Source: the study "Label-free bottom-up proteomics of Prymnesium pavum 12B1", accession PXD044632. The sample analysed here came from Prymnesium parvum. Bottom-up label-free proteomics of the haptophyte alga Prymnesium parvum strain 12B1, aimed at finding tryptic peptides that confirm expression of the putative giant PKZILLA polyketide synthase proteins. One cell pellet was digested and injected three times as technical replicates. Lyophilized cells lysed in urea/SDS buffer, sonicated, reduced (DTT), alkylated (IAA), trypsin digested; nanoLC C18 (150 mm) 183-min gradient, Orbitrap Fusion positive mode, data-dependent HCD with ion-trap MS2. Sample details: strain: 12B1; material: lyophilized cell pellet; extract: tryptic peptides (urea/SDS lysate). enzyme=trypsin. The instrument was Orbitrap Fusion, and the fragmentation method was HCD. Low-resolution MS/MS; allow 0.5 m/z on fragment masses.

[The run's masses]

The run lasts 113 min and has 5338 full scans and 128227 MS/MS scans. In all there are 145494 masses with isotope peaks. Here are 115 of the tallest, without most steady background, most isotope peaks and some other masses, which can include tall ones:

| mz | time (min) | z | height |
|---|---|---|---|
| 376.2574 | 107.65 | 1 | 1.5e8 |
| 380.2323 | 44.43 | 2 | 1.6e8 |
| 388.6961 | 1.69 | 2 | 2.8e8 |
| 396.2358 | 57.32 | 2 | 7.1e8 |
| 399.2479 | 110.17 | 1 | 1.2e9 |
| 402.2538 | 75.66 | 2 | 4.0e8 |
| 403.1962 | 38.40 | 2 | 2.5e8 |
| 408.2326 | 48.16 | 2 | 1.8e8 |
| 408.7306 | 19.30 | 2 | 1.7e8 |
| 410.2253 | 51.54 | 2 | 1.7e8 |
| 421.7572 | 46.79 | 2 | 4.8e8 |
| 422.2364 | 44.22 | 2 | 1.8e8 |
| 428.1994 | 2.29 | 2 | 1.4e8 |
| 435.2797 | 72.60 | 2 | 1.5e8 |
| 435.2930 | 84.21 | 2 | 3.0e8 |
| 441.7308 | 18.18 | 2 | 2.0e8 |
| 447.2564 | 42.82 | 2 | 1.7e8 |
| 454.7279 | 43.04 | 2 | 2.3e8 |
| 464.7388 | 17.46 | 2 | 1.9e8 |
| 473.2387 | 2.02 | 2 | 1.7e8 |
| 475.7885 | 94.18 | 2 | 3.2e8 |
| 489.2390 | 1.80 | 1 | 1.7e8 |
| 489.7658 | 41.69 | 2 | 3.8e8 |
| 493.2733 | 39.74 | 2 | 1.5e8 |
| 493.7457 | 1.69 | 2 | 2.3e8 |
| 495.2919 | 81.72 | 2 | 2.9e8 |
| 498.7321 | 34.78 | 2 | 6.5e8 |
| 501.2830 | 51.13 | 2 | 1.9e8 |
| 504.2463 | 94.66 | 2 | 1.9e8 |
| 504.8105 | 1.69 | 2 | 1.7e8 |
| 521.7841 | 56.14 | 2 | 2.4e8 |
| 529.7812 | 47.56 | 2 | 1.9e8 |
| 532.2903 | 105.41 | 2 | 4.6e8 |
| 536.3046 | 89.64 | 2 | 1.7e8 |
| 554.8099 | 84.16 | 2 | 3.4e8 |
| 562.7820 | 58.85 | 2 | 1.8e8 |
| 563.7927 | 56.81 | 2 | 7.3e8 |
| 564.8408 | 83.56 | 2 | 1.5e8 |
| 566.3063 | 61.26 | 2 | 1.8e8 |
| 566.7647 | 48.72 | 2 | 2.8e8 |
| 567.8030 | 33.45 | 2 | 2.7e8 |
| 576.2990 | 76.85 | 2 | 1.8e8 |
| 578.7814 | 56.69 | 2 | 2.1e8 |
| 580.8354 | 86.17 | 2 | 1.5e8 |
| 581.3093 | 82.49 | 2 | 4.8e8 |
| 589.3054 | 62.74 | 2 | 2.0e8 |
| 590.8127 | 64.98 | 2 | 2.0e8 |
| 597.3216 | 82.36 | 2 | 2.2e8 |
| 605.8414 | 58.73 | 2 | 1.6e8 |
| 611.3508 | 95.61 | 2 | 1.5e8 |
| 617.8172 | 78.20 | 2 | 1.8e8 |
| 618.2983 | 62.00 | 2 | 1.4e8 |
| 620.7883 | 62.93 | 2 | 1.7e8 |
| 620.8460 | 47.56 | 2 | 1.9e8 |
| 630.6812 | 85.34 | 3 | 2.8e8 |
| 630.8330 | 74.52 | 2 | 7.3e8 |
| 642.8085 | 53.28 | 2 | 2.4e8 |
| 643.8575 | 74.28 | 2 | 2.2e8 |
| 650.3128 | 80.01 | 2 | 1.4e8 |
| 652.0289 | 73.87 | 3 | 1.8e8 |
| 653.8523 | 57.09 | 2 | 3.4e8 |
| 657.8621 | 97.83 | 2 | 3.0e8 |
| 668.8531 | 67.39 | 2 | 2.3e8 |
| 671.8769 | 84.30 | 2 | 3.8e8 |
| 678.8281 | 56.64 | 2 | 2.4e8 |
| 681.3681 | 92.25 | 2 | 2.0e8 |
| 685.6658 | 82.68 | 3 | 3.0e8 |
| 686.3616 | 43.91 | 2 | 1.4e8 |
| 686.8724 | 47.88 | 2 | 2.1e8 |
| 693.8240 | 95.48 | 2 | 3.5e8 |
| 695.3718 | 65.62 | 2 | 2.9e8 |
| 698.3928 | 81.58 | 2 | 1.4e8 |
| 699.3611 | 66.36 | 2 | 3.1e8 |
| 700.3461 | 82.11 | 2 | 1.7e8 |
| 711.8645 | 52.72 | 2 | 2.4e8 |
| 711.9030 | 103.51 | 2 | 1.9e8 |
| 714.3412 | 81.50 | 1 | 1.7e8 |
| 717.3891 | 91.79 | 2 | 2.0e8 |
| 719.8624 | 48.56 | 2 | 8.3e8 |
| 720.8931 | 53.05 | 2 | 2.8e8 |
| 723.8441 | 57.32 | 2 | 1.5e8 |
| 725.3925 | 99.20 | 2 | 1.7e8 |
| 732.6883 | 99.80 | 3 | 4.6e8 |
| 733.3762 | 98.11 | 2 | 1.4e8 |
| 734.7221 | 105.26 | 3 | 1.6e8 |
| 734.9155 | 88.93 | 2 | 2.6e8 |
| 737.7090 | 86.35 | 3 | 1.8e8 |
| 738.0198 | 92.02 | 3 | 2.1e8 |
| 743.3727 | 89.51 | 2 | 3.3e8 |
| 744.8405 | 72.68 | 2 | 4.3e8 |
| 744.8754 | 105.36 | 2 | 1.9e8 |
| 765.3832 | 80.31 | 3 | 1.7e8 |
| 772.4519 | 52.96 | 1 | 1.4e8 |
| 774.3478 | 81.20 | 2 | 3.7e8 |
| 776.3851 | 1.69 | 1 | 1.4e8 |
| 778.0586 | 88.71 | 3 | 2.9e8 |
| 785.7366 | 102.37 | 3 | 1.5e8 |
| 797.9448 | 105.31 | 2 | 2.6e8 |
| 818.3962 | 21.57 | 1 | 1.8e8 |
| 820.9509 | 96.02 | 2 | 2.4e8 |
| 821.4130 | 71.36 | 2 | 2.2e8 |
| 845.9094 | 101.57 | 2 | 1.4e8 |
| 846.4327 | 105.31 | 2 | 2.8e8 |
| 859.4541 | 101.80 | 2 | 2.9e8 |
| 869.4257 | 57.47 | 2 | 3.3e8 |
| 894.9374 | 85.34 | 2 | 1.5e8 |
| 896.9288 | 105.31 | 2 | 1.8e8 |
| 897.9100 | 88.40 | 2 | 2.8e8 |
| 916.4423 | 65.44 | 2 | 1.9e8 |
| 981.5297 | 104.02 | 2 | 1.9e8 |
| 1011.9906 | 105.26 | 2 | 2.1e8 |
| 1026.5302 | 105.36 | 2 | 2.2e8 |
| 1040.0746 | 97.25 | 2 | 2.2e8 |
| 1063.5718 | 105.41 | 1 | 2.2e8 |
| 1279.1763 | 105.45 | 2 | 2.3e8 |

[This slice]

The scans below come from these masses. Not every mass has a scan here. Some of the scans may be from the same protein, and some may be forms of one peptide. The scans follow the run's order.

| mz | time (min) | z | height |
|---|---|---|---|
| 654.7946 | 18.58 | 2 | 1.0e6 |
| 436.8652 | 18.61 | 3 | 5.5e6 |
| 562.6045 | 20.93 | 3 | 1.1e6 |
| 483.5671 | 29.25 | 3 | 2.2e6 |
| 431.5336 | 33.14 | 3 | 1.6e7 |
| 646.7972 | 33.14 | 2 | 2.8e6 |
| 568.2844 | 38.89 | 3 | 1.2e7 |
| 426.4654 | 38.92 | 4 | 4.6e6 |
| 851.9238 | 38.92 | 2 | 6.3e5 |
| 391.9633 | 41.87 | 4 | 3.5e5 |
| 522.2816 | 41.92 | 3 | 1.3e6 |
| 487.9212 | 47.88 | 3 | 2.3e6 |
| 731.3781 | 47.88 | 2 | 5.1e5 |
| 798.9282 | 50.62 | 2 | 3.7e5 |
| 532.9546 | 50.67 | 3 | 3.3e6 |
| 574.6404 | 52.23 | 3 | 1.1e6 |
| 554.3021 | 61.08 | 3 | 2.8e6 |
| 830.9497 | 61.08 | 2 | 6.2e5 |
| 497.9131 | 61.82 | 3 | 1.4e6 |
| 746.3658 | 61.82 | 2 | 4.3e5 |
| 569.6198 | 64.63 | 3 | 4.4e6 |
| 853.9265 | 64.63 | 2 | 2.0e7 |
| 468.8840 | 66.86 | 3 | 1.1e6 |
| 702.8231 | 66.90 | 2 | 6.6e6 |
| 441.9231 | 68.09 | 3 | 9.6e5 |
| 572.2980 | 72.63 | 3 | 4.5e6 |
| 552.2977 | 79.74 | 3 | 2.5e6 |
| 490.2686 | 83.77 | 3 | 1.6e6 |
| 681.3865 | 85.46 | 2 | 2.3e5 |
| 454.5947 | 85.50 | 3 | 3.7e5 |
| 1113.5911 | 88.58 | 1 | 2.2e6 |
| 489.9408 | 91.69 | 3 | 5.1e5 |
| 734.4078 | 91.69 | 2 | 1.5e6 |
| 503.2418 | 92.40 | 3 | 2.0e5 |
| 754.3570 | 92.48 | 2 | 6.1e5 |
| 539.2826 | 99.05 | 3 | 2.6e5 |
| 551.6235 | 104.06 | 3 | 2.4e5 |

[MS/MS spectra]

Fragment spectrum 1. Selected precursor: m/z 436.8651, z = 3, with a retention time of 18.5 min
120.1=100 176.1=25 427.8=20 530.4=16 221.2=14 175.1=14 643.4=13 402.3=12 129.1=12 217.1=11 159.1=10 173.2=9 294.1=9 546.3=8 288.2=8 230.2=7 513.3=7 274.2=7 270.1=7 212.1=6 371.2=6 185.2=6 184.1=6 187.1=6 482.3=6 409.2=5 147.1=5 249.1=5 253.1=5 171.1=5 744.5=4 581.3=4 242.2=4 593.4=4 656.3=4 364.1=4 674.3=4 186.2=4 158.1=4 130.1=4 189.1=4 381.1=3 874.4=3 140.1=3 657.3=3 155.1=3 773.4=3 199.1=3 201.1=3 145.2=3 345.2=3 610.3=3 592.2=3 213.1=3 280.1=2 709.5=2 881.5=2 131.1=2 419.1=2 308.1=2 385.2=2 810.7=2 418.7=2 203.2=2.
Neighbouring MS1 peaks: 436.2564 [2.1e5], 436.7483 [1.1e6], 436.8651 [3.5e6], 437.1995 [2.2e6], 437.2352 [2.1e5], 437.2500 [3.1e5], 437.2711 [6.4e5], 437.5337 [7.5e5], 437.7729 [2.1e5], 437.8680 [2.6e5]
Peak labels: 147.1: y1 +K; 294.1: y2 +M[+15.9949]; 409.2: y3 +D; 546.3: y4 +H; 674.3: y5 +Q; 773.4: y6 +V; 874.4: y7 +T; 249.1: b2 +FT; 364.1: b3 +D; 129.1: y1-H2O; 221.2: a2; 120.1: immonium F
Potential peptides: {"FTDATVQHDM[+15.9949]K": "99%"}
Source protein: Uncharacterized protein (AB1Y20_014575, A0AB34IES0)

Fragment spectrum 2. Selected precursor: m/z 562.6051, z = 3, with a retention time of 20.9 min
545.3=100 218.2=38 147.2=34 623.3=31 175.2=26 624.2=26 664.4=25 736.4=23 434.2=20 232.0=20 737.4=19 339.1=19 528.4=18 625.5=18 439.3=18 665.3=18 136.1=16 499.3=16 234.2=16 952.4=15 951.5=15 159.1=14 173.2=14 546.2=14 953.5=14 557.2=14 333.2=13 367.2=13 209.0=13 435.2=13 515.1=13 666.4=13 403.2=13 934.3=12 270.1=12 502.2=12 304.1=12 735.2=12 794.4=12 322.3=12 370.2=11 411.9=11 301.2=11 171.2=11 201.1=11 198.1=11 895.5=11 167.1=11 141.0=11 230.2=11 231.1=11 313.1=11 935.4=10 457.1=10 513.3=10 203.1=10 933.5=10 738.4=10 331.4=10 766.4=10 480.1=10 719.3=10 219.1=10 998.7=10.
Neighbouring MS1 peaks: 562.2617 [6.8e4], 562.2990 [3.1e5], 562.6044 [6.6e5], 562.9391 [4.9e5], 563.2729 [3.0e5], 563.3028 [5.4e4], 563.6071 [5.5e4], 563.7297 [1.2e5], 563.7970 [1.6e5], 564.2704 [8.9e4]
Peak labels: 147.2: y1 +K; 218.2: y2 +A; 333.2: y3 +D; 167.1: y3^2+; 434.2: y4 +T; 664.4: y6 +TE; 159.1: b2 +AS; 230.2: b3 +A; 367.2: b4 +H; 623.3: b7 +AGQ; 736.4: b8 +L; 951.5: b11 +GGT; 201.1: y2-NH3; 545.3: y5-H2O; 735.2: y7 or b16^2+
Potential peptides: {"ASAHAGQLGGTATETDAK": "99%"}
Source protein: Calponin-homology (CH) domain-containing protein (AB1Y20_010814, A0AB34ISG1)

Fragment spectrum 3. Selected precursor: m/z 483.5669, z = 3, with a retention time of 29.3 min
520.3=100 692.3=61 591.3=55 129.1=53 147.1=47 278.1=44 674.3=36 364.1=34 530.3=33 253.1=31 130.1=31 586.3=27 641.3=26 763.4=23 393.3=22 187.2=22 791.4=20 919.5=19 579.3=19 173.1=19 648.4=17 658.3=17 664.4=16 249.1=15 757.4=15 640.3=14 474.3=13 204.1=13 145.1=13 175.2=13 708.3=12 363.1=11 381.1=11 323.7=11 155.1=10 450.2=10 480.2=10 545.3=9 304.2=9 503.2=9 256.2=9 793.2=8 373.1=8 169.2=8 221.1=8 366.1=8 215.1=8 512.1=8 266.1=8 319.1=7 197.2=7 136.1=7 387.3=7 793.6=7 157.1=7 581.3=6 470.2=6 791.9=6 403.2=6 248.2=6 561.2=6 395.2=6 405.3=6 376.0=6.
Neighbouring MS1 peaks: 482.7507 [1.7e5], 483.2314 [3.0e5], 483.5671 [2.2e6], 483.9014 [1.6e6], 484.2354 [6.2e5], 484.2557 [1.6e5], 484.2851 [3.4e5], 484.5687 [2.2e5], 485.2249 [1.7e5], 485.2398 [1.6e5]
Peak labels: 147.1: y1 +K; 278.1: y2 +M; 393.3: y3 +D; 197.2: y3^2+; 530.3: y4 +H; 658.3: y5 +Q; 757.4: y6 +V; 253.1: y6^3+; 304.2: b2 +RF; 405.3: b3 +T; 520.3: b4 +D; 591.3: b5 +A; 692.3: b6 +T; 791.4: b7 +V; 919.5: b8 +Q; 586.3: b10^2+ +HD; 640.3: y5-H2O; 641.3: y5-NH3; 503.2: b4-NH3; 674.3: b6-H2O; 129.1: a1 or y1-H2O
Potential peptides: {"RFTDATVQHDMK": "99%"}
Source protein: Uncharacterized protein (AB1Y20_014575, A0AB34IES0)

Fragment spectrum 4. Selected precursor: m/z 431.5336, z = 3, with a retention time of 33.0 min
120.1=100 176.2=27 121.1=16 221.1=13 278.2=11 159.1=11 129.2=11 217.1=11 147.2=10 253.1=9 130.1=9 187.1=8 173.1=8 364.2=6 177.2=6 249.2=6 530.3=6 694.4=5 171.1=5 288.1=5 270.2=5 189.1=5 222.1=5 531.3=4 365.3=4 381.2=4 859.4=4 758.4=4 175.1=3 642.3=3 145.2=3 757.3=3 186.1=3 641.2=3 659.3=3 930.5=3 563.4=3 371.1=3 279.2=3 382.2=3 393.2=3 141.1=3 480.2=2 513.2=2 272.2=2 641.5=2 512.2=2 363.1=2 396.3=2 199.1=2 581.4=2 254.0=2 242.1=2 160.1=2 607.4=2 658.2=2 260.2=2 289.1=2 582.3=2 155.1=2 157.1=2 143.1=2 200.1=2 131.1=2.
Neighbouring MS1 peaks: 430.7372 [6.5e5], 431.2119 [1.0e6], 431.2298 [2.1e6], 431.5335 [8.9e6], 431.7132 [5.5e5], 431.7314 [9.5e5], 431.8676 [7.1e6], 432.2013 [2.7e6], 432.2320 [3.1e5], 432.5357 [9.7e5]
Against scan 1, this peptide measures about 15.99 Da lighter. Recurring here: scan 1's b2, b3 and y1. Moved by the same mass: scan 1's y2 to 278.2, y3 to 393.2, y4 to 530.3, y5 to 658.2, y6 to 757.3.
Peak labels: 147.2: y1 +K; 278.2: y2 +M; 393.2: y3 +D; 530.3: y4 +H; 658.2: y5 +Q; 757.3: y6 +V; 253.1: y6^3+; 249.2: b2 +FT; 364.2: b3 +D; 129.2: y1-H2O; 512.2: y4-H2O; 513.2: y4-NH3; 221.1: a2; 120.1: immonium F
Potential peptides: {"FTDATVQHDMK": "99%"}
Source protein: Uncharacterized protein (AB1Y20_014575, A0AB34IES0)

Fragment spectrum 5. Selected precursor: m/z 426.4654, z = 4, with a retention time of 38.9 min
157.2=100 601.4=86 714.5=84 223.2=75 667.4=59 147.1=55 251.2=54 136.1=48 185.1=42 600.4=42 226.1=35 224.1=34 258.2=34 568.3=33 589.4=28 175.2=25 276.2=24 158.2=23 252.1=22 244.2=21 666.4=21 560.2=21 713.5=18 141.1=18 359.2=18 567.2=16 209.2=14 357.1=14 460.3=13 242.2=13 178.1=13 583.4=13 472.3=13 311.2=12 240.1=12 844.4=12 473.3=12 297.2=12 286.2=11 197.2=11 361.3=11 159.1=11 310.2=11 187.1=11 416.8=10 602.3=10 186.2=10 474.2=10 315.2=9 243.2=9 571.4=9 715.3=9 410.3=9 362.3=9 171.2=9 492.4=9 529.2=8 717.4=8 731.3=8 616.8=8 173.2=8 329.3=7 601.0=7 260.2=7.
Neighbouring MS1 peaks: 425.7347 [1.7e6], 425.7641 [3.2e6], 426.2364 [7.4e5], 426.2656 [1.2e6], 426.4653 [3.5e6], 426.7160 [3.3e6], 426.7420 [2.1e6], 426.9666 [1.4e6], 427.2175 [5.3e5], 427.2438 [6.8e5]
Peak labels: 147.1: y1 +K; 276.2: y2 +E; 460.3: y4 +AI; 589.4: y5 +E; 717.4: y6 +K; 560.2: y10^2+; 616.8: y11^2+ +I; 157.2: b2 +GV; 714.5: b14^2+; 571.4: y5-H2O
Potential peptides: {"GVADKIGDDDKEAIEK": "99%"}
Source protein: Uncharacterized protein (AB1Y20_014575, A0AB34IES0)

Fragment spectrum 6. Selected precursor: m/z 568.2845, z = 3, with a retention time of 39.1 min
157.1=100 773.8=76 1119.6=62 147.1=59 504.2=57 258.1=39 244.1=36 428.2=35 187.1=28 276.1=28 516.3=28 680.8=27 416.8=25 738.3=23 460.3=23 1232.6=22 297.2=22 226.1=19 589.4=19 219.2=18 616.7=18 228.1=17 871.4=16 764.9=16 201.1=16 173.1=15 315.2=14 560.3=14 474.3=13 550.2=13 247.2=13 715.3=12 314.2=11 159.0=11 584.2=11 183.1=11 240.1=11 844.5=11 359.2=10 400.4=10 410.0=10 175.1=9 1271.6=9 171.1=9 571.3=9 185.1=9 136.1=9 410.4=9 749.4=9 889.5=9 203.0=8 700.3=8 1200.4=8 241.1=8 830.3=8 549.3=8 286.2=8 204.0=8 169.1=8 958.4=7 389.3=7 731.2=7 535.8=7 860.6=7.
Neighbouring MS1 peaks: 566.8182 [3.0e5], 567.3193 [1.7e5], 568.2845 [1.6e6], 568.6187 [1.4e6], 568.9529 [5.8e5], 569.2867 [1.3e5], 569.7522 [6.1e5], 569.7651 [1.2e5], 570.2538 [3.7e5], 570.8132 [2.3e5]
Same neutral mass as scan 5, at another charge and at about the same time. Recurring here: scan 5's b2, y1, y2, y4, y5, y10^2+ and y11^2+.
Peak labels: 147.1: y1 +K; 276.1: y2 +E; 389.3: y3 +I; 460.3: y4 +A; 589.4: y5 +E; 359.2: y6^2+ +K; 416.8: y7^2+ +D; 474.3: y8^2+ +D; 1119.6: y10 +GD; 560.3: y10^2+; 1232.6: y11 +I; 616.7: y11^2+; 680.8: y12^2+ +K; 738.3: y13^2+ +D; 773.8: y14^2+ +A; 516.3: y14^3+; 157.1: b2 +GV; 228.1: b3 +A; 584.2: b6 +DKI; 871.4: b9 +GDD; 258.1: y2-H2O; 571.3: y5-H2O; 286.2: y5-H2O^2+; 764.9: y14-H2O^2+; 315.2: a4; 958.4: a10
Potential peptides: {"GVADKIGDDDKEAIEK": "99%"}
Source protein: Uncharacterized protein (AB1Y20_014575, A0AB34IES0)

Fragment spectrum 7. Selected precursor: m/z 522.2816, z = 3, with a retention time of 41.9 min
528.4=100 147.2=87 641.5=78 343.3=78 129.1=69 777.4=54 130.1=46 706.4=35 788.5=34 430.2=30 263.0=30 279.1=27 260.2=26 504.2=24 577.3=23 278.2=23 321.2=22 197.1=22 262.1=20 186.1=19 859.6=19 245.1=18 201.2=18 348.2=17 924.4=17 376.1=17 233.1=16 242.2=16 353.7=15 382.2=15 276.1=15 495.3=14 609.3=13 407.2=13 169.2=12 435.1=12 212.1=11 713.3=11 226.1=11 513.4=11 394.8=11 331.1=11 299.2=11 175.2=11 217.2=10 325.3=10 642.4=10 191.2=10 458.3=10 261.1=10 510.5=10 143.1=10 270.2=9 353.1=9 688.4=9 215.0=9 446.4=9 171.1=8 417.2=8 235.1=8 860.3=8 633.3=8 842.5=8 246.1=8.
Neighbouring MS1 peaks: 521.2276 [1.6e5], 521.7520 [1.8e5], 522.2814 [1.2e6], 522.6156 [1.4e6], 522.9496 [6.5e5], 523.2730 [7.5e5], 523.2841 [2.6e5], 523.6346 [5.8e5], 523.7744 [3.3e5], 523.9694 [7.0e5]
Peak labels: 147.2: y1 +K; 343.3: y3 +PV; 528.4: y5 +GK; 641.5: y6 +L; 321.2: y6^2+; 788.5: y7 +F; 394.8: y7^2+; 859.6: y8 +A; 430.2: y8^2+; 276.1: b2 +M[+15.9949]K; 577.3: b5 +ETA; 706.4: b6 +E; 353.7: b6^2+; 777.4: b7 +A; 924.4: b8 +F; 129.1: y1-H2O; 842.5: y8-NH3; 688.4: b6-H2O; 510.5: b9-H2O^2+ or y5-H2O; 642.4: y6 isotope
Potential peptides: {"M[+15.9949]KETAEAFLGKPVK": "99%"}
Source protein: Uncharacterized protein (AB1Y20_014575, A0AB34IES0)

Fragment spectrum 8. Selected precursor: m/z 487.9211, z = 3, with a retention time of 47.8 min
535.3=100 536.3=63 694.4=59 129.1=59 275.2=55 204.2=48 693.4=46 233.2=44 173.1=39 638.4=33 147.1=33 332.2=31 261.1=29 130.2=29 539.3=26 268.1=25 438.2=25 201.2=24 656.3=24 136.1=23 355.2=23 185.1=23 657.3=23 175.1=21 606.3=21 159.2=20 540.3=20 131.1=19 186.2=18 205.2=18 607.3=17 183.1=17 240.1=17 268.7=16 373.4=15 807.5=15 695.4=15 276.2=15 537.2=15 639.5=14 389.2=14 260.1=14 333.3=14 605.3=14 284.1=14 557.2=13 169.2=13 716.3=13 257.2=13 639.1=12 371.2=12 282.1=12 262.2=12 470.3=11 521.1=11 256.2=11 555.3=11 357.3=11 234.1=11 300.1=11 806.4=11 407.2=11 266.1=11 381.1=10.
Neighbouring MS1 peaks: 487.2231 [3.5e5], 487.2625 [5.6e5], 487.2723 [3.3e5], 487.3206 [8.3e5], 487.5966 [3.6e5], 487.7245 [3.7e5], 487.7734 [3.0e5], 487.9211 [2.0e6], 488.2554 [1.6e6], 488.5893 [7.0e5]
Peak labels: 147.1: y1 +K; 204.2: y2 +G; 275.2: y3 +A; 438.2: y4 +Y; 535.3: y5 +P; 606.3: y6 +A; 693.4: y7 +S; 806.4: y8 +L; 470.3: b4; 557.2: b5 +S; 656.3: b6 +V; 129.1: y1-H2O; 257.2: y3-H2O; 240.1: b2-H2O; 355.2: b3-H2O; 539.3: b5-H2O; 638.4: b6-H2O; 136.1: immonium Y
Potential peptides: {"EKDPSVLSAPYAGK": "98%"}
Source protein: Acetyl-CoA carboxylase (AB1Y20_000719, A0AB34K683)

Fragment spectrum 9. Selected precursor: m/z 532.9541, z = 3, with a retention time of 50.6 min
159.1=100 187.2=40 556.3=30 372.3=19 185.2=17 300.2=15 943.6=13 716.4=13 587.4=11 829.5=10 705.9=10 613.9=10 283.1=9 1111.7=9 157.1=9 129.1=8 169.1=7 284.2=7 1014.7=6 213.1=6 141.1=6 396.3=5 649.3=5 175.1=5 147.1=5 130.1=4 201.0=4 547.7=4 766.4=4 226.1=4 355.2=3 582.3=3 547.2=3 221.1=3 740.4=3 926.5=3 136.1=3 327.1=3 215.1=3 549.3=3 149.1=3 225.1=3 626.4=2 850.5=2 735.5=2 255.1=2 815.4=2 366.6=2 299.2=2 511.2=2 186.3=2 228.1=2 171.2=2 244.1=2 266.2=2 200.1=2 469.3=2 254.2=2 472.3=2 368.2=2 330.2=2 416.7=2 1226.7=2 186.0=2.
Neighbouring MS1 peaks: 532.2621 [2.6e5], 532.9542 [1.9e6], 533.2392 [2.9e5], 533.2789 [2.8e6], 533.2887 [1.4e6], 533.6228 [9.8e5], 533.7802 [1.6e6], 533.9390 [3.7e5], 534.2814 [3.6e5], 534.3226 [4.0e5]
Peak labels: 147.1: y1 +K; 372.3: y3 +PQ; 587.4: y5 +SK; 716.4: y6 +E; 829.5: y7 +L; 943.6: y8 +N; 472.3: y8^2+; 1014.7: y9 +A; 1111.7: y10 +P; 556.3: y10^2+; 1226.7: y11 +D; 649.3: y12^2+ +A; 705.9: y13^2+ +L; 187.2: b2 +SV; 300.2: b3 +L; 549.3: b11^2+; 355.2: y3-NH3; 169.1: b2-H2O; 159.1: a2
Potential peptides: {"SVLADPANLESKPQK": "99%"}
Source protein: Acetyl-CoA carboxylase (AB1Y20_000719, A0AB34K683)

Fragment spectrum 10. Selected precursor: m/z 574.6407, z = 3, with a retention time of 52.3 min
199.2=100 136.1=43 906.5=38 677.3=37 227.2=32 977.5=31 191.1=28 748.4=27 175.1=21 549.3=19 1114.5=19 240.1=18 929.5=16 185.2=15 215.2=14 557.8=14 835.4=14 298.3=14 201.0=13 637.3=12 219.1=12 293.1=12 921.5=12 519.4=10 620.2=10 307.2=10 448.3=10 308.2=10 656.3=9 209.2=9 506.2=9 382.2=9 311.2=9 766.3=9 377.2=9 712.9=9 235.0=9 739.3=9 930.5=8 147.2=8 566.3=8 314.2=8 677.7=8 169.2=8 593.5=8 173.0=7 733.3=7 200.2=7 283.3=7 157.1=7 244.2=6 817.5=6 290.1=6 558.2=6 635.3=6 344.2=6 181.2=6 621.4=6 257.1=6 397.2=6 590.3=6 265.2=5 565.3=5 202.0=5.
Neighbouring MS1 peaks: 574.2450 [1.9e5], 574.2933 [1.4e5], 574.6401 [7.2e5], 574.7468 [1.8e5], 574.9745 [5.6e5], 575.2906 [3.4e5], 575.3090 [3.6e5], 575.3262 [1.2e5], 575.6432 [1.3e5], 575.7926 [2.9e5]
Peak labels: 175.1: y1 +R; 506.2: y4 +TTE; 635.3: y5 +E; 748.4: y6 +I; 835.4: y7 +S; 906.5: y8 +A; 977.5: y9 +A; 1114.5: y10 +H; 557.8: y10^2+; 593.5: y11^2+ +A; 677.3: y13^2+ +PA; 712.9: y14^2+ +A; 227.2: b2 +LI; 298.3: b3 +A; 185.2: b4^2+ +A; 157.1: y1-H2O; 817.5: y7-H2O; 209.2: b2-H2O; 448.3: b5-H2O; 519.4: b6-H2O; 199.2: a2
Potential peptides: {"LIAAPAAHAASIETTER": "99%"}
Source protein: Nucleoporin Nup133/Nup155-like C-terminal domain-containing protein (AB1Y20_014887, A0AB34JWT0)

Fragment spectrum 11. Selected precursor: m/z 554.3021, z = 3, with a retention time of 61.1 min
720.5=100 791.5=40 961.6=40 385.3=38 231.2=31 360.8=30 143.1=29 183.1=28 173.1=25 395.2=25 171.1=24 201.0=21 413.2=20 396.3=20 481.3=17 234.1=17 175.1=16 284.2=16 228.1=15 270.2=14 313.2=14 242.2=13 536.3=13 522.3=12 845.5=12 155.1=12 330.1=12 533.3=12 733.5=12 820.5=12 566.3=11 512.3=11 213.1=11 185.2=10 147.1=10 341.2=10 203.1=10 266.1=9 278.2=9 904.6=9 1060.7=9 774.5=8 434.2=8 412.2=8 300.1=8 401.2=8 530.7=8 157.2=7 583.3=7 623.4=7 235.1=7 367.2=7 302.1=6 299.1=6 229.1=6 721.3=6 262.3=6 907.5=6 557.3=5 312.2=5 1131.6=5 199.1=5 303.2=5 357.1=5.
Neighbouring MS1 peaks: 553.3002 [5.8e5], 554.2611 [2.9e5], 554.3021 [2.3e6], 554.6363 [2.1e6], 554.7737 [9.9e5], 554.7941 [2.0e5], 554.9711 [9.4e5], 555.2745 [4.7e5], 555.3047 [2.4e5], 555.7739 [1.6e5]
Peak labels: 175.1: y1 +R; 385.3: y3 +PI; 522.3: y4 +H; 623.4: y5 +T; 312.2: y5^2+; 720.5: y6 +P; 360.8: y6^2+; 791.5: y7 +A; 904.6: y8 +L; 961.6: y9 +G; 481.3: y9^2+; 1060.7: y10 +V; 1131.6: y11 +A; 566.3: y11^2+; 201.0: b2 +EA; 302.1: b3 +T; 157.2: y1-H2O; 270.2: y2-H2O; 367.2: y3-H2O; 774.5: y7-NH3; 557.3: y11-H2O^2+; 183.1: b2-H2O; 284.2: b3-H2O; 413.2: b4-H2O; 512.3: b5-H2O; 583.3: b6-H2O; 173.1: a2; 721.3: y6 isotope
Potential peptides: {"EATEVAVGLAPTHPIR": "99%"}
Source protein: 14-3-3 domain-containing protein (AB1Y20_016960, A0AB34IBP5)

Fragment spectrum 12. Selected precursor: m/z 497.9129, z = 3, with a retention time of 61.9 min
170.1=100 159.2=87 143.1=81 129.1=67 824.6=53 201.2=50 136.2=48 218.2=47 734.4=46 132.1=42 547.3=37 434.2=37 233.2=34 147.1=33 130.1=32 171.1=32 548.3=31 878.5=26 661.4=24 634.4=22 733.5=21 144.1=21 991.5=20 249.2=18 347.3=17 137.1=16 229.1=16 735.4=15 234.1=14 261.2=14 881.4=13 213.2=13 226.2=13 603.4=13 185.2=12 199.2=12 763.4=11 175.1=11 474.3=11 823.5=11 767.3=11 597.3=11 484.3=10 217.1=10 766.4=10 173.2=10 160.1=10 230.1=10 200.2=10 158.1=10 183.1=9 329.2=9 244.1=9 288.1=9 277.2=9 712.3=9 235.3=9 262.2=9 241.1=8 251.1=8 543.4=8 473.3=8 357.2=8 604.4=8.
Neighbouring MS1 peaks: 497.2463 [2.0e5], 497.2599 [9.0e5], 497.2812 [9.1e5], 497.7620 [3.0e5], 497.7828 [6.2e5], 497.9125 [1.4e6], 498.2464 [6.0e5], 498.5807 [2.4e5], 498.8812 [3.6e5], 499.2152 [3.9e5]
Peak labels: 147.1: y1 +K; 218.2: y2 +A; 347.3: y3 +E; 434.2: y4 +S; 547.3: y5 +I; 634.4: y6 +S; 763.4: y7 +E; 878.5: y8 +D; 991.5: y9 +L; 251.1: b4^2+; 129.1: y1-H2O; 201.2: y2-NH3; 329.2: y3-H2O; 484.3: b4-NH3; 597.3: b5-NH3; 473.3: b8^2+ or a4; 159.2: immonium W
Potential peptides: {"WADKLDESISEAK": "99%"}
Source protein: Uncharacterized protein (AB1Y20_016686, A0AB34IAK7)

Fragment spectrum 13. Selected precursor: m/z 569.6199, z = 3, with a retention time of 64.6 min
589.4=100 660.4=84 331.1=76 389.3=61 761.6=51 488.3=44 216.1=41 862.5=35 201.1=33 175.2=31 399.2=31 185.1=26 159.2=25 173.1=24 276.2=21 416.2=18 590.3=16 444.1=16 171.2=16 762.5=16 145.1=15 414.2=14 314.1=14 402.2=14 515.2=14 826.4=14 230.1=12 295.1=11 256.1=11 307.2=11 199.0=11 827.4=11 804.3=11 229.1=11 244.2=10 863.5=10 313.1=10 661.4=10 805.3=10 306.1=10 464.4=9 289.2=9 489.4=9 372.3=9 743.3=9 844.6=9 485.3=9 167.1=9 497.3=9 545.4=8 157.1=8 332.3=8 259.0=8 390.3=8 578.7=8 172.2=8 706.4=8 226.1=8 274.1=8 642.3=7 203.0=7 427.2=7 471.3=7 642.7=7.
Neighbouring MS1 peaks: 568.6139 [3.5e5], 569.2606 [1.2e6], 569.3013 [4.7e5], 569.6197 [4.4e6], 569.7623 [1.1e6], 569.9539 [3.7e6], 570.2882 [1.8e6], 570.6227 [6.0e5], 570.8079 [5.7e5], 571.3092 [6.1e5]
Peak labels: 175.2: y1 +R; 276.2: y2 +T; 389.3: y3 +L; 488.3: y4 +V; 589.4: y5 +T; 660.4: y6 +A; 761.6: y7 +T; 862.5: y8 +T; 216.1: b2 +TN; 331.1: b3 +D; 444.1: b4 +I; 515.2: b5 +A; 157.1: y1-H2O; 372.3: y3-NH3; 471.3: y4-NH3; 642.3: y6-H2O; 314.1: b3-NH3; 427.2: b4-NH3; 497.3: b5-H2O; 414.2: b9-H2O^2+; 416.2: a4; 390.3: y3 isotope; 489.4: y4 isotope; 590.3: y5 isotope; 661.4: y6 isotope; 762.5: y7 isotope; 863.5: y8 isotope
Potential peptides: {"TNDIAGDGTTTATVLTR": "99%"}
Source protein: Uncharacterized protein (AB1Y20_020733, A0AB34JW33)

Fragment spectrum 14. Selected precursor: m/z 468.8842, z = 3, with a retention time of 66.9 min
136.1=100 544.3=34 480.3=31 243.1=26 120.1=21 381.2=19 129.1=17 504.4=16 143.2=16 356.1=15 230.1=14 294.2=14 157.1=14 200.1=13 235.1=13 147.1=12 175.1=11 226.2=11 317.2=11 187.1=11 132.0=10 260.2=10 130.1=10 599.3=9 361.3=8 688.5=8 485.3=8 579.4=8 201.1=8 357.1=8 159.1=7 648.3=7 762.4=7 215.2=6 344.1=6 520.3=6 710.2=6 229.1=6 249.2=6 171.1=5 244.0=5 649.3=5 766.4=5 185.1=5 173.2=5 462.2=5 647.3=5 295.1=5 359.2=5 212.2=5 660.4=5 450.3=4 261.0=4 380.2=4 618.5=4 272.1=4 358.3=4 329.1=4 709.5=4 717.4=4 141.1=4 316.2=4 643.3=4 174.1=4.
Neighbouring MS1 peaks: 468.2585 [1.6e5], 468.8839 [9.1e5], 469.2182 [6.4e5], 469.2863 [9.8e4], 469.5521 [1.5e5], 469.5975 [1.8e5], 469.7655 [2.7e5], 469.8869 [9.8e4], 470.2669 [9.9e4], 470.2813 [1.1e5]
Peak labels: 147.1: y1 +K; 294.2: y2 +M[+15.9949]; 381.2: y3 +S; 544.3: y4 +Y; 643.3: y5 +V; 243.1: b2 +NQ; 356.1: b3 +L; 485.3: b4 +E; 599.3: b5 +N; 762.4: b6 +Y; 129.1: y1-H2O; 226.2: b2-NH3; 215.2: a2; 136.1: immonium Y
Potential peptides: {"NQLENYVYSM[+15.9949]K": "99%"}
Source protein: Uncharacterized protein (AB1Y20_014575, A0AB34IES0)

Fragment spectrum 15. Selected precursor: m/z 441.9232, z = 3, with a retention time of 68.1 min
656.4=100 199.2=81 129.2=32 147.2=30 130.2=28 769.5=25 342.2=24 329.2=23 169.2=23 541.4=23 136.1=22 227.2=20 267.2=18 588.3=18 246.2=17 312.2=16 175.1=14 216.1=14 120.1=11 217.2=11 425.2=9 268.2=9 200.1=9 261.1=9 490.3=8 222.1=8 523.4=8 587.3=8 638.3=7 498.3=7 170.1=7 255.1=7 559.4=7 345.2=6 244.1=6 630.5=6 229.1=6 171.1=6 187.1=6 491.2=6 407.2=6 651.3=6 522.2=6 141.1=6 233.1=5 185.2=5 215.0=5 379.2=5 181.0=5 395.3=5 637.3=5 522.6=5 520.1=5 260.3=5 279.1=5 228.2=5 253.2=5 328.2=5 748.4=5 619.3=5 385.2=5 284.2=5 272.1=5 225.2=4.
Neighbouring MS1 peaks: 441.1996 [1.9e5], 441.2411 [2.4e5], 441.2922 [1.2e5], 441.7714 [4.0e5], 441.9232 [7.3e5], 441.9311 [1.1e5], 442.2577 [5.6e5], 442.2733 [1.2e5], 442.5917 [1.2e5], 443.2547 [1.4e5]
Peak labels: 147.2: y1 +K; 246.2: y2 +V; 345.2: y3 +V; 559.4: y5 +TI; 630.5: y6 +A; 498.3: y9^2+ +LDH; 216.1: b2 +TN; 329.2: b3 +L; 490.3: b9^2+; 129.2: y1-H2O; 541.4: y5-H2O; 199.2: b2-NH3; 312.2: b3-NH3
Potential peptides: {"TNLLDHATIVVK": "99%"}
Source protein: Acetyl-CoA carboxylase (AB1Y20_000719, A0AB34K683)

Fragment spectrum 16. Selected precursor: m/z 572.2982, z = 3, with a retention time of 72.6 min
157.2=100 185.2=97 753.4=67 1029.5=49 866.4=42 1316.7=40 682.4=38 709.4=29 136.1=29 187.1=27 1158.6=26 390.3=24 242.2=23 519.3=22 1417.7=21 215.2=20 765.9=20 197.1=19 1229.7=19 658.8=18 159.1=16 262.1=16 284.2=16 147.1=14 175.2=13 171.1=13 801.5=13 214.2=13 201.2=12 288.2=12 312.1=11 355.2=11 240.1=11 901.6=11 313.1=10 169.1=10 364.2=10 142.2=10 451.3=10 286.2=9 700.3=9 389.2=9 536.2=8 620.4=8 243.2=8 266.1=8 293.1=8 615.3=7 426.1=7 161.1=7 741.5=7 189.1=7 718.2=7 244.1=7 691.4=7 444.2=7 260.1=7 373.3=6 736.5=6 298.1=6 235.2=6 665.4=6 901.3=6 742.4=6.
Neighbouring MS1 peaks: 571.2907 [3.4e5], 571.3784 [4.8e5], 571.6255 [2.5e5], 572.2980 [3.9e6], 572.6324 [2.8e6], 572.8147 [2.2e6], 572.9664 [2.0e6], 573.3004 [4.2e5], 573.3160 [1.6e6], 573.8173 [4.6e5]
Peak labels: 147.1: y1 +K; 262.1: y2 +D; 390.3: y3 +K; 519.3: y4 +E; 260.1: y4^2+; 682.4: y5 +Y; 753.4: y6 +A; 866.4: y7 +L; 1029.5: y8 +Y; 1158.6: y9 +E; 1229.7: y10 +A; 615.3: y10^2+; 1316.7: y11 +S; 658.8: y11^2+; 1417.7: y12 +T; 709.4: y12^2+; 765.9: y13^2+ +L; 801.5: y14^2+ +A; 185.2: b2 +IA; 298.1: b3 +L; 373.3: y3-NH3; 665.4: y5-NH3; 736.5: y6-NH3; 700.3: y12-H2O^2+; 157.2: a2; 136.1: immonium Y
Potential peptides: {"IALTSAEYLAYEKDK": "99%"}
Source protein: Vacuolar proton pump subunit B (AB1Y20_020079, A0AB34JWJ6)

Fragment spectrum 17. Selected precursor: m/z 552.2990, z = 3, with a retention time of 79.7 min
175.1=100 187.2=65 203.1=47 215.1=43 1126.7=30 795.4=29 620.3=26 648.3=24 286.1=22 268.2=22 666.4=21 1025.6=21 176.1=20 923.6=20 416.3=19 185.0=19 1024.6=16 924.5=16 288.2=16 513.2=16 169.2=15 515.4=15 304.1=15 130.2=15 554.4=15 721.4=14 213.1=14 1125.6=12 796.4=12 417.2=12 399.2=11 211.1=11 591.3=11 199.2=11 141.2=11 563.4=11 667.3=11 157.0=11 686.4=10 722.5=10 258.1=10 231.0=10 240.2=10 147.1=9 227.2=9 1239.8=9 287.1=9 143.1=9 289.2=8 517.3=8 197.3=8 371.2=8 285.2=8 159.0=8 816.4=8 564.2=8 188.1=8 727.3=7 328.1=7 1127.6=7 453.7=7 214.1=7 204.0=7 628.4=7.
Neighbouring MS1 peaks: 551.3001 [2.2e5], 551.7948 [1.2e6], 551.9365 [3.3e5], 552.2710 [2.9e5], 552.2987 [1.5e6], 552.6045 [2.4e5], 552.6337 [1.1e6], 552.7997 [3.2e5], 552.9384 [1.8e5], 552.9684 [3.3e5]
Peak labels: 175.1: y1 +R; 288.2: y2 +L; 416.3: y3 +Q; 666.4: y5 +LH; 795.4: y6 +E; 923.6: y7 +Q; 1024.6: y8 +T; 1125.6: y9 +T; 563.4: y9^2+; 727.3: y12^2+ +TLL; 203.1: b2 +MA; 304.1: b3 +T; 554.4: y9-H2O^2+; 185.0: b2-H2O; 286.1: b3-H2O; 399.2: b4-H2O or y3-NH3; 513.2: y8^2+ or b5-NH3; 620.3: b11^2+ or y10^2+; 667.3: y5 isotope; 796.4: y6 isotope
Potential peptides: {"MATLLTTQELHQLR": "99%"}
Source protein: Calmodulin (AB1Y20_019248, A0AB34JUG6)

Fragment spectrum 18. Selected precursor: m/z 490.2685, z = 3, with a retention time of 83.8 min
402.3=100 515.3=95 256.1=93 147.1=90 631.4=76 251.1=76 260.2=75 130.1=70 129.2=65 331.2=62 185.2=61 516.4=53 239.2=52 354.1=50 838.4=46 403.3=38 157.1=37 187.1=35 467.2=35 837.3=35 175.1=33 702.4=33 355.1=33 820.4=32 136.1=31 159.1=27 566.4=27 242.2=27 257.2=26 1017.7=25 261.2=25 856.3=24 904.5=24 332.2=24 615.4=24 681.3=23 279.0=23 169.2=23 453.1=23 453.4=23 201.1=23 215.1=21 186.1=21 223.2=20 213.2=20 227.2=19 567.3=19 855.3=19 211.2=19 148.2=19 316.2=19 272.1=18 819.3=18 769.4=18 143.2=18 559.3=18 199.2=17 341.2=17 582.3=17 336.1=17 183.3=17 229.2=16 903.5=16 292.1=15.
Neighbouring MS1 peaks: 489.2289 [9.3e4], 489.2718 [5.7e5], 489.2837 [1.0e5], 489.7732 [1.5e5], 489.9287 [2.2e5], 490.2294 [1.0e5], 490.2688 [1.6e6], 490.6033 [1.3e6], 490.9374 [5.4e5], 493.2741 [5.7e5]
Peak labels: 147.1: y1 +K; 260.2: y2 +L; 331.2: y3 +A; 402.3: y4 +A; 515.3: y5 +L; 903.5: y9; 215.1: b2 +VD; 316.2: b3 +T; 453.1: b4 +H; 227.2: b4^2+; 566.4: b5 +I; 681.3: b6 +D; 341.2: b6^2+; 855.3: b8 +SS; 242.2: y2-H2O; 187.1: a2; 403.3: y4 isotope
Potential peptides: {"VDTHIDSSVLAALK": "99%"}
Source protein: Acetyl-CoA carboxylase (AB1Y20_000719, A0AB34K683)

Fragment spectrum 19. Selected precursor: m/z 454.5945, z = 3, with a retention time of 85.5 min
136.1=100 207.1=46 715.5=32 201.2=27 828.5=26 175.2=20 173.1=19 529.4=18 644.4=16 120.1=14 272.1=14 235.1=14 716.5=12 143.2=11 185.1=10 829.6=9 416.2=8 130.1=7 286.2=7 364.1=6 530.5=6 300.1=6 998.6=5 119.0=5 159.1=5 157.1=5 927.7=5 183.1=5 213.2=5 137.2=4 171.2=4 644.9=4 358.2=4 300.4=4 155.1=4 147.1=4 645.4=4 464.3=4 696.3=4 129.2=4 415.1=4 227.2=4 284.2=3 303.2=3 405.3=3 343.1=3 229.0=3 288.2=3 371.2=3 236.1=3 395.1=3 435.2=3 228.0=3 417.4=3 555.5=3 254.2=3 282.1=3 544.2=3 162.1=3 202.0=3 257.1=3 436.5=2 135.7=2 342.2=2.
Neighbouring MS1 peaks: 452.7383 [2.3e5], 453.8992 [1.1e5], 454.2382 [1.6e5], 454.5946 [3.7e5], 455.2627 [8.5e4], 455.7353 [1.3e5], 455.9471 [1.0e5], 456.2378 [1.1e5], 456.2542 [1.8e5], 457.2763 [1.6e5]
Peak labels: 175.2: y1 +R; 303.2: y2 +K; 416.2: y3 +I; 529.4: y4 +I; 644.4: y5 +D; 715.5: y6 +A; 358.2: y6^2+; 828.5: y7 +L; 927.7: y8 +V; 464.3: y8^2+; 998.6: y9 +A; 235.1: b2 +YA; 364.1: b3 +E; 435.2: b4 +A; 157.1: y1-H2O; 286.2: y2-NH3; 207.1: a2; 136.1: immonium Y; 716.5: y6 isotope; 829.6: y7 isotope
Potential peptides: {"YAEAVLADIIKR": "99%"}
Source protein: Uncharacterized protein (AB1Y20_016686, A0AB34IAK7)

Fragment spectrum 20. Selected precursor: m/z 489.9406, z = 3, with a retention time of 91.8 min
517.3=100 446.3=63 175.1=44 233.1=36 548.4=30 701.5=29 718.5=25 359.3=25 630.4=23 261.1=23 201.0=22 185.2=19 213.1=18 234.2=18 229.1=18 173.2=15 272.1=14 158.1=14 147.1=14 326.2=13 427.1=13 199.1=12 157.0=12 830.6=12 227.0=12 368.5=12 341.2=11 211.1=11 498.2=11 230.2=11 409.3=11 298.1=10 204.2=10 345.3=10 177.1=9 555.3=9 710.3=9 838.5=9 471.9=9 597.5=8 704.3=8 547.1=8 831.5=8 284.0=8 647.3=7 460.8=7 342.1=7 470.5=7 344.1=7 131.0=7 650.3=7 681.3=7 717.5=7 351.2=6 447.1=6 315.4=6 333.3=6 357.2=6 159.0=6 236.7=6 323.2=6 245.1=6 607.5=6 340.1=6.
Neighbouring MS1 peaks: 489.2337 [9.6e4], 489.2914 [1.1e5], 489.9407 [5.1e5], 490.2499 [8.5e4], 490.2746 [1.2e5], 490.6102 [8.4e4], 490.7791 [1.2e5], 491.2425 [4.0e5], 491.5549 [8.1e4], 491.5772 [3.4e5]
Peak labels: 175.1: y1 +R; 359.3: y3 +LA; 446.3: y4 +S; 517.3: y5 +A; 630.4: y6 +I; 701.5: y7 +A; 351.2: y7^2+; 830.6: y8 +E; 213.1: b2 +VL; 341.2: b3 +Q; 838.5: b8; 647.3: b13^2+; 158.1: y1-NH3; 229.1: y2-NH3; 323.2: b3-H2O; 185.2: a2; 555.3: b11^2+ or y11-H2O^2+; 447.1: y4 isotope; 831.5: y8 isotope
Potential peptides: {"VLQPEAEAIASLAR": "99%"}
Source protein: valine--tRNA ligase (AB1Y20_012672, A0AB34IJ22)

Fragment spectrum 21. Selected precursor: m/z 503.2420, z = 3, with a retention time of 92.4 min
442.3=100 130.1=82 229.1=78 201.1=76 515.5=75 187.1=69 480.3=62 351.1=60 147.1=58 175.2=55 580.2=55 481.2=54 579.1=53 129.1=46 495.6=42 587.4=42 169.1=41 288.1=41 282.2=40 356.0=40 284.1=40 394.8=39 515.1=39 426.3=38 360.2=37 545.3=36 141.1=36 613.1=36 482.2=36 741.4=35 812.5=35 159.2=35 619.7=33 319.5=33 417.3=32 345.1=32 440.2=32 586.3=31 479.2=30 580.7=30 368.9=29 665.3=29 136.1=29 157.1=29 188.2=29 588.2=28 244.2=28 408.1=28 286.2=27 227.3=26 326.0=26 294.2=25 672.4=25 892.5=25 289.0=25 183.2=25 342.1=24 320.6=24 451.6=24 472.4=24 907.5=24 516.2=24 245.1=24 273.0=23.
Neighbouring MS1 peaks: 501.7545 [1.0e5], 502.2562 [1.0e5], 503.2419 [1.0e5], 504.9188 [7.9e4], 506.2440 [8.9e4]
Peak labels: 147.1: y1 +K; 294.2: y2 +M[+15.9949]; 351.1: y3 +G; 480.3: y4 +E; 588.2: b5; 515.1: b9^2+; 129.1: y1-H2O; 342.1: b6-H2O^2+; 672.4: b12-H2O^2+; 187.1: a2; 579.1: y5 or b10^2+
Potential peptides: {"TLEDELEVVEGM[+15.9949]K": "99%"}
Source protein: Uncharacterized protein (AB1Y20_020733, A0AB34JW33)

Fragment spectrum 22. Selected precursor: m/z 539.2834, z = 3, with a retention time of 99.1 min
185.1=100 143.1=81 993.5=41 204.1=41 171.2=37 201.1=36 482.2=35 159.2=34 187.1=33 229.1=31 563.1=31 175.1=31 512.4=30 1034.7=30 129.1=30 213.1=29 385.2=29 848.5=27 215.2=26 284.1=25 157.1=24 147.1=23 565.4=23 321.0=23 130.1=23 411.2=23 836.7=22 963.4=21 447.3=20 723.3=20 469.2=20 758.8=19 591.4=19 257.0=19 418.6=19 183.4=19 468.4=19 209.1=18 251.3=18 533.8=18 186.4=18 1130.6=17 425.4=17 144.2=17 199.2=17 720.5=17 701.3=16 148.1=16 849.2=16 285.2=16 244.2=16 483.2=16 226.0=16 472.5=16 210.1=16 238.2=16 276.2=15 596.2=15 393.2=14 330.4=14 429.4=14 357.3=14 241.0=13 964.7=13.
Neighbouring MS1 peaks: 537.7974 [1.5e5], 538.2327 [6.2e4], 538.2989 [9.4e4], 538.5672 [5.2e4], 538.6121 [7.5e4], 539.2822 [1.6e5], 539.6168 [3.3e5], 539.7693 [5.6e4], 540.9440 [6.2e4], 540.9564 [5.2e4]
Peak labels: 147.1: y1 +K; 204.1: y2 +G; 482.2: y4 +MF; 596.2: y5 +N; 993.5: y9; 1130.6: y10 +H; 758.8: y13^2+ +LC[+57.0215]L; 213.1: b2 +VL; 129.1: y1-H2O; 185.1: a2; 187.1: y2-NH3 or b3^2+
Potential peptides: {"VLC[+57.0215]LHGINLNMFGK": "99%"}
Source protein: 3-dehydroquinate dehydratase (AB1Y20_002462, A0AB34J953)

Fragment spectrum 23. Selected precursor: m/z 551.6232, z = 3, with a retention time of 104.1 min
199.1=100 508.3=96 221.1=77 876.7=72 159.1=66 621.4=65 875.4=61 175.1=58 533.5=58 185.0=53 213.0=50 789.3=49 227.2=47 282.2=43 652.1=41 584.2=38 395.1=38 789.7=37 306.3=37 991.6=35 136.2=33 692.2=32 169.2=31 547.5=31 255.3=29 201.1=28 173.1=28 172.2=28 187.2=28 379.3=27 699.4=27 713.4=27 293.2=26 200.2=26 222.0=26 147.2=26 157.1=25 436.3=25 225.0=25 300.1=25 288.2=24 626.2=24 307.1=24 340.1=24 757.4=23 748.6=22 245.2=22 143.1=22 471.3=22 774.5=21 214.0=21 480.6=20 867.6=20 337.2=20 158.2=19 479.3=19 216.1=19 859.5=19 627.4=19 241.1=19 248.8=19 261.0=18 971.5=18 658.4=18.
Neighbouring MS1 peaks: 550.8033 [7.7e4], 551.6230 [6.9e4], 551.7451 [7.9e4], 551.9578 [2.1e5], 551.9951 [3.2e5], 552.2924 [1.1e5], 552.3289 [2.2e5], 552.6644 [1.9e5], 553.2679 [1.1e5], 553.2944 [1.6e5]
Peak labels: 175.1: y1 +R; 508.3: y4 +SVF; 621.4: y5 +L; 692.2: y6 +A; 789.3: y7 +P; 876.7: y8 +S; 172.2: b3 +GGG; 157.1: y1-H2O; 245.2: a4; 136.2: immonium Y
Potential peptides: {"GGGTVYEISPALSVFR": "90%"}
Source protein: CBS domain-containing protein (AB1Y20_004148, A0AB34J731)

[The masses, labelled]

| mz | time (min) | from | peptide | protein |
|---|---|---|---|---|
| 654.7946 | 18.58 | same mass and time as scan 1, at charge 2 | FTDATVQHDM[+15.9949]K | Uncharacterized protein (A0AB34IES0) |
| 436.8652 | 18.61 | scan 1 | FTDATVQHDM[+15.9949]K | Uncharacterized protein (A0AB34IES0) |
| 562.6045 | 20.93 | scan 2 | ASAHAGQLGGTATETDAK | Calponin-homology (CH) domain-containing protein (A0AB34ISG1) |
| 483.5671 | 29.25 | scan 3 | RFTDATVQHDMK | Uncharacterized protein (A0AB34IES0) |
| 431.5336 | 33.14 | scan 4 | FTDATVQHDMK | Uncharacterized protein (A0AB34IES0) |
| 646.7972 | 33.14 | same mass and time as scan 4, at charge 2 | FTDATVQHDMK | Uncharacterized protein (A0AB34IES0) |
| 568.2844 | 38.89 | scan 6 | GVADKIGDDDKEAIEK | Uncharacterized protein (A0AB34IES0) |
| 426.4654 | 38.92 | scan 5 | GVADKIGDDDKEAIEK | Uncharacterized protein (A0AB34IES0) |
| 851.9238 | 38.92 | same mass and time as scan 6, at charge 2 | GVADKIGDDDKEAIEK | Uncharacterized protein (A0AB34IES0) |
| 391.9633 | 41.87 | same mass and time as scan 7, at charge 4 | M[+15.9949]KETAEAFLGKPVK | Uncharacterized protein (A0AB34IES0) |
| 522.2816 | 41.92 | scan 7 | M[+15.9949]KETAEAFLGKPVK | Uncharacterized protein (A0AB34IES0) |
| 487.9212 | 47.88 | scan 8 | EKDPSVLSAPYAGK | Acetyl-CoA carboxylase (A0AB34K683) |
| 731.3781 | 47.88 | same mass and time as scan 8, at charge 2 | EKDPSVLSAPYAGK | Acetyl-CoA carboxylase (A0AB34K683) |
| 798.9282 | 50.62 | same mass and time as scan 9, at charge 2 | SVLADPANLESKPQK | Acetyl-CoA carboxylase (A0AB34K683) |
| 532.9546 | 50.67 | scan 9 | SVLADPANLESKPQK | Acetyl-CoA carboxylase (A0AB34K683) |
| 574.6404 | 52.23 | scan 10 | LIAAPAAHAASIETTER | Nucleoporin Nup133/Nup155-like C-terminal domain-containing protein (A0AB34JWT0) |
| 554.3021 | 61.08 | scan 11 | EATEVAVGLAPTHPIR | 14-3-3 domain-containing protein (A0AB34IBP5) |
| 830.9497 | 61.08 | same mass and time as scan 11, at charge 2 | EATEVAVGLAPTHPIR | 14-3-3 domain-containing protein (A0AB34IBP5) |
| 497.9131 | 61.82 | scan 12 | WADKLDESISEAK | Uncharacterized protein (A0AB34IAK7) |
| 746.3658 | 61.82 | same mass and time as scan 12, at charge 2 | WADKLDESISEAK | Uncharacterized protein (A0AB34IAK7) |
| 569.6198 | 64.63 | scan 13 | TNDIAGDGTTTATVLTR | Uncharacterized protein (A0AB34JW33) |
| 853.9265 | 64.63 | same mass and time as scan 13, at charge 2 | TNDIAGDGTTTATVLTR | Uncharacterized protein (A0AB34JW33) |
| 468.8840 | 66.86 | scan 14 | NQLENYVYSM[+15.9949]K | Uncharacterized protein (A0AB34IES0) |
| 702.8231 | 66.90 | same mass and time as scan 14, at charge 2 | NQLENYVYSM[+15.9949]K | Uncharacterized protein (A0AB34IES0) |
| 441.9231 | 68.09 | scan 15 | TNLLDHATIVVK | Acetyl-CoA carboxylase (A0AB34K683) |
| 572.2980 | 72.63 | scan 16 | IALTSAEYLAYEKDK | Vacuolar proton pump subunit B (A0AB34JWJ6) |
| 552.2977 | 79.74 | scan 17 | MATLLTTQELHQLR | Calmodulin (A0AB34JUG6) |
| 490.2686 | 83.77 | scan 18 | VDTHIDSSVLAALK | Acetyl-CoA carboxylase (A0AB34K683) |
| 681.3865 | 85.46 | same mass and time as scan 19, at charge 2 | YAEAVLADIIKR | Uncharacterized protein (A0AB34IAK7) |
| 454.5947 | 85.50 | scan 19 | YAEAVLADIIKR | Uncharacterized protein (A0AB34IAK7) |
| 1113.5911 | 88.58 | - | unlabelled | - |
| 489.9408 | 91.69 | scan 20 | VLQPEAEAIASLAR | valine--tRNA ligase (A0AB34IJ22) |
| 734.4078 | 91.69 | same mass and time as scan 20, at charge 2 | VLQPEAEAIASLAR | valine--tRNA ligase (A0AB34IJ22) |
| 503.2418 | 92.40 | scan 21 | TLEDELEVVEGM[+15.9949]K | Uncharacterized protein (A0AB34JW33) |
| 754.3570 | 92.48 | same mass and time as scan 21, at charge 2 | TLEDELEVVEGM[+15.9949]K | Uncharacterized protein (A0AB34JW33) |
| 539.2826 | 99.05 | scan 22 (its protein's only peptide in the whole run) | VLC[+57.0215]LHGINLNMFGK | 3-dehydroquinate dehydratase (A0AB34J953) (rests on one peptide) |
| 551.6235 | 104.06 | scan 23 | GGGTVYEISPALSVFR | CBS domain-containing protein (A0AB34J731) |

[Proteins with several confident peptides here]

- Scans 1, 3, 4, 5, 6, 7 and 14: 5 peptides of Uncharacterized protein (AB1Y20_014575, A0AB34IES0). These scans cover residues 97-108, 147-160, 559-569 and 578-593 of its 656 residues.
- Scans 8, 9, 15 and 18: 4 peptides of Acetyl-CoA carboxylase (AB1Y20_000719, A0AB34K683). These scans cover residues 648-661, 865-876, 944-957 and 1882-1896 of its 2154 residues.
- Scans 12 and 19: 2 peptides of Uncharacterized protein (AB1Y20_016686, A0AB34IAK7). These scans cover residues 987-999 and 1514-1525 of its 1539 residues.
- Scans 13 and 21: 2 peptides of Uncharacterized protein (AB1Y20_020733, A0AB34JW33). These scans cover residues 103-119 and 204-216 of its 572 residues.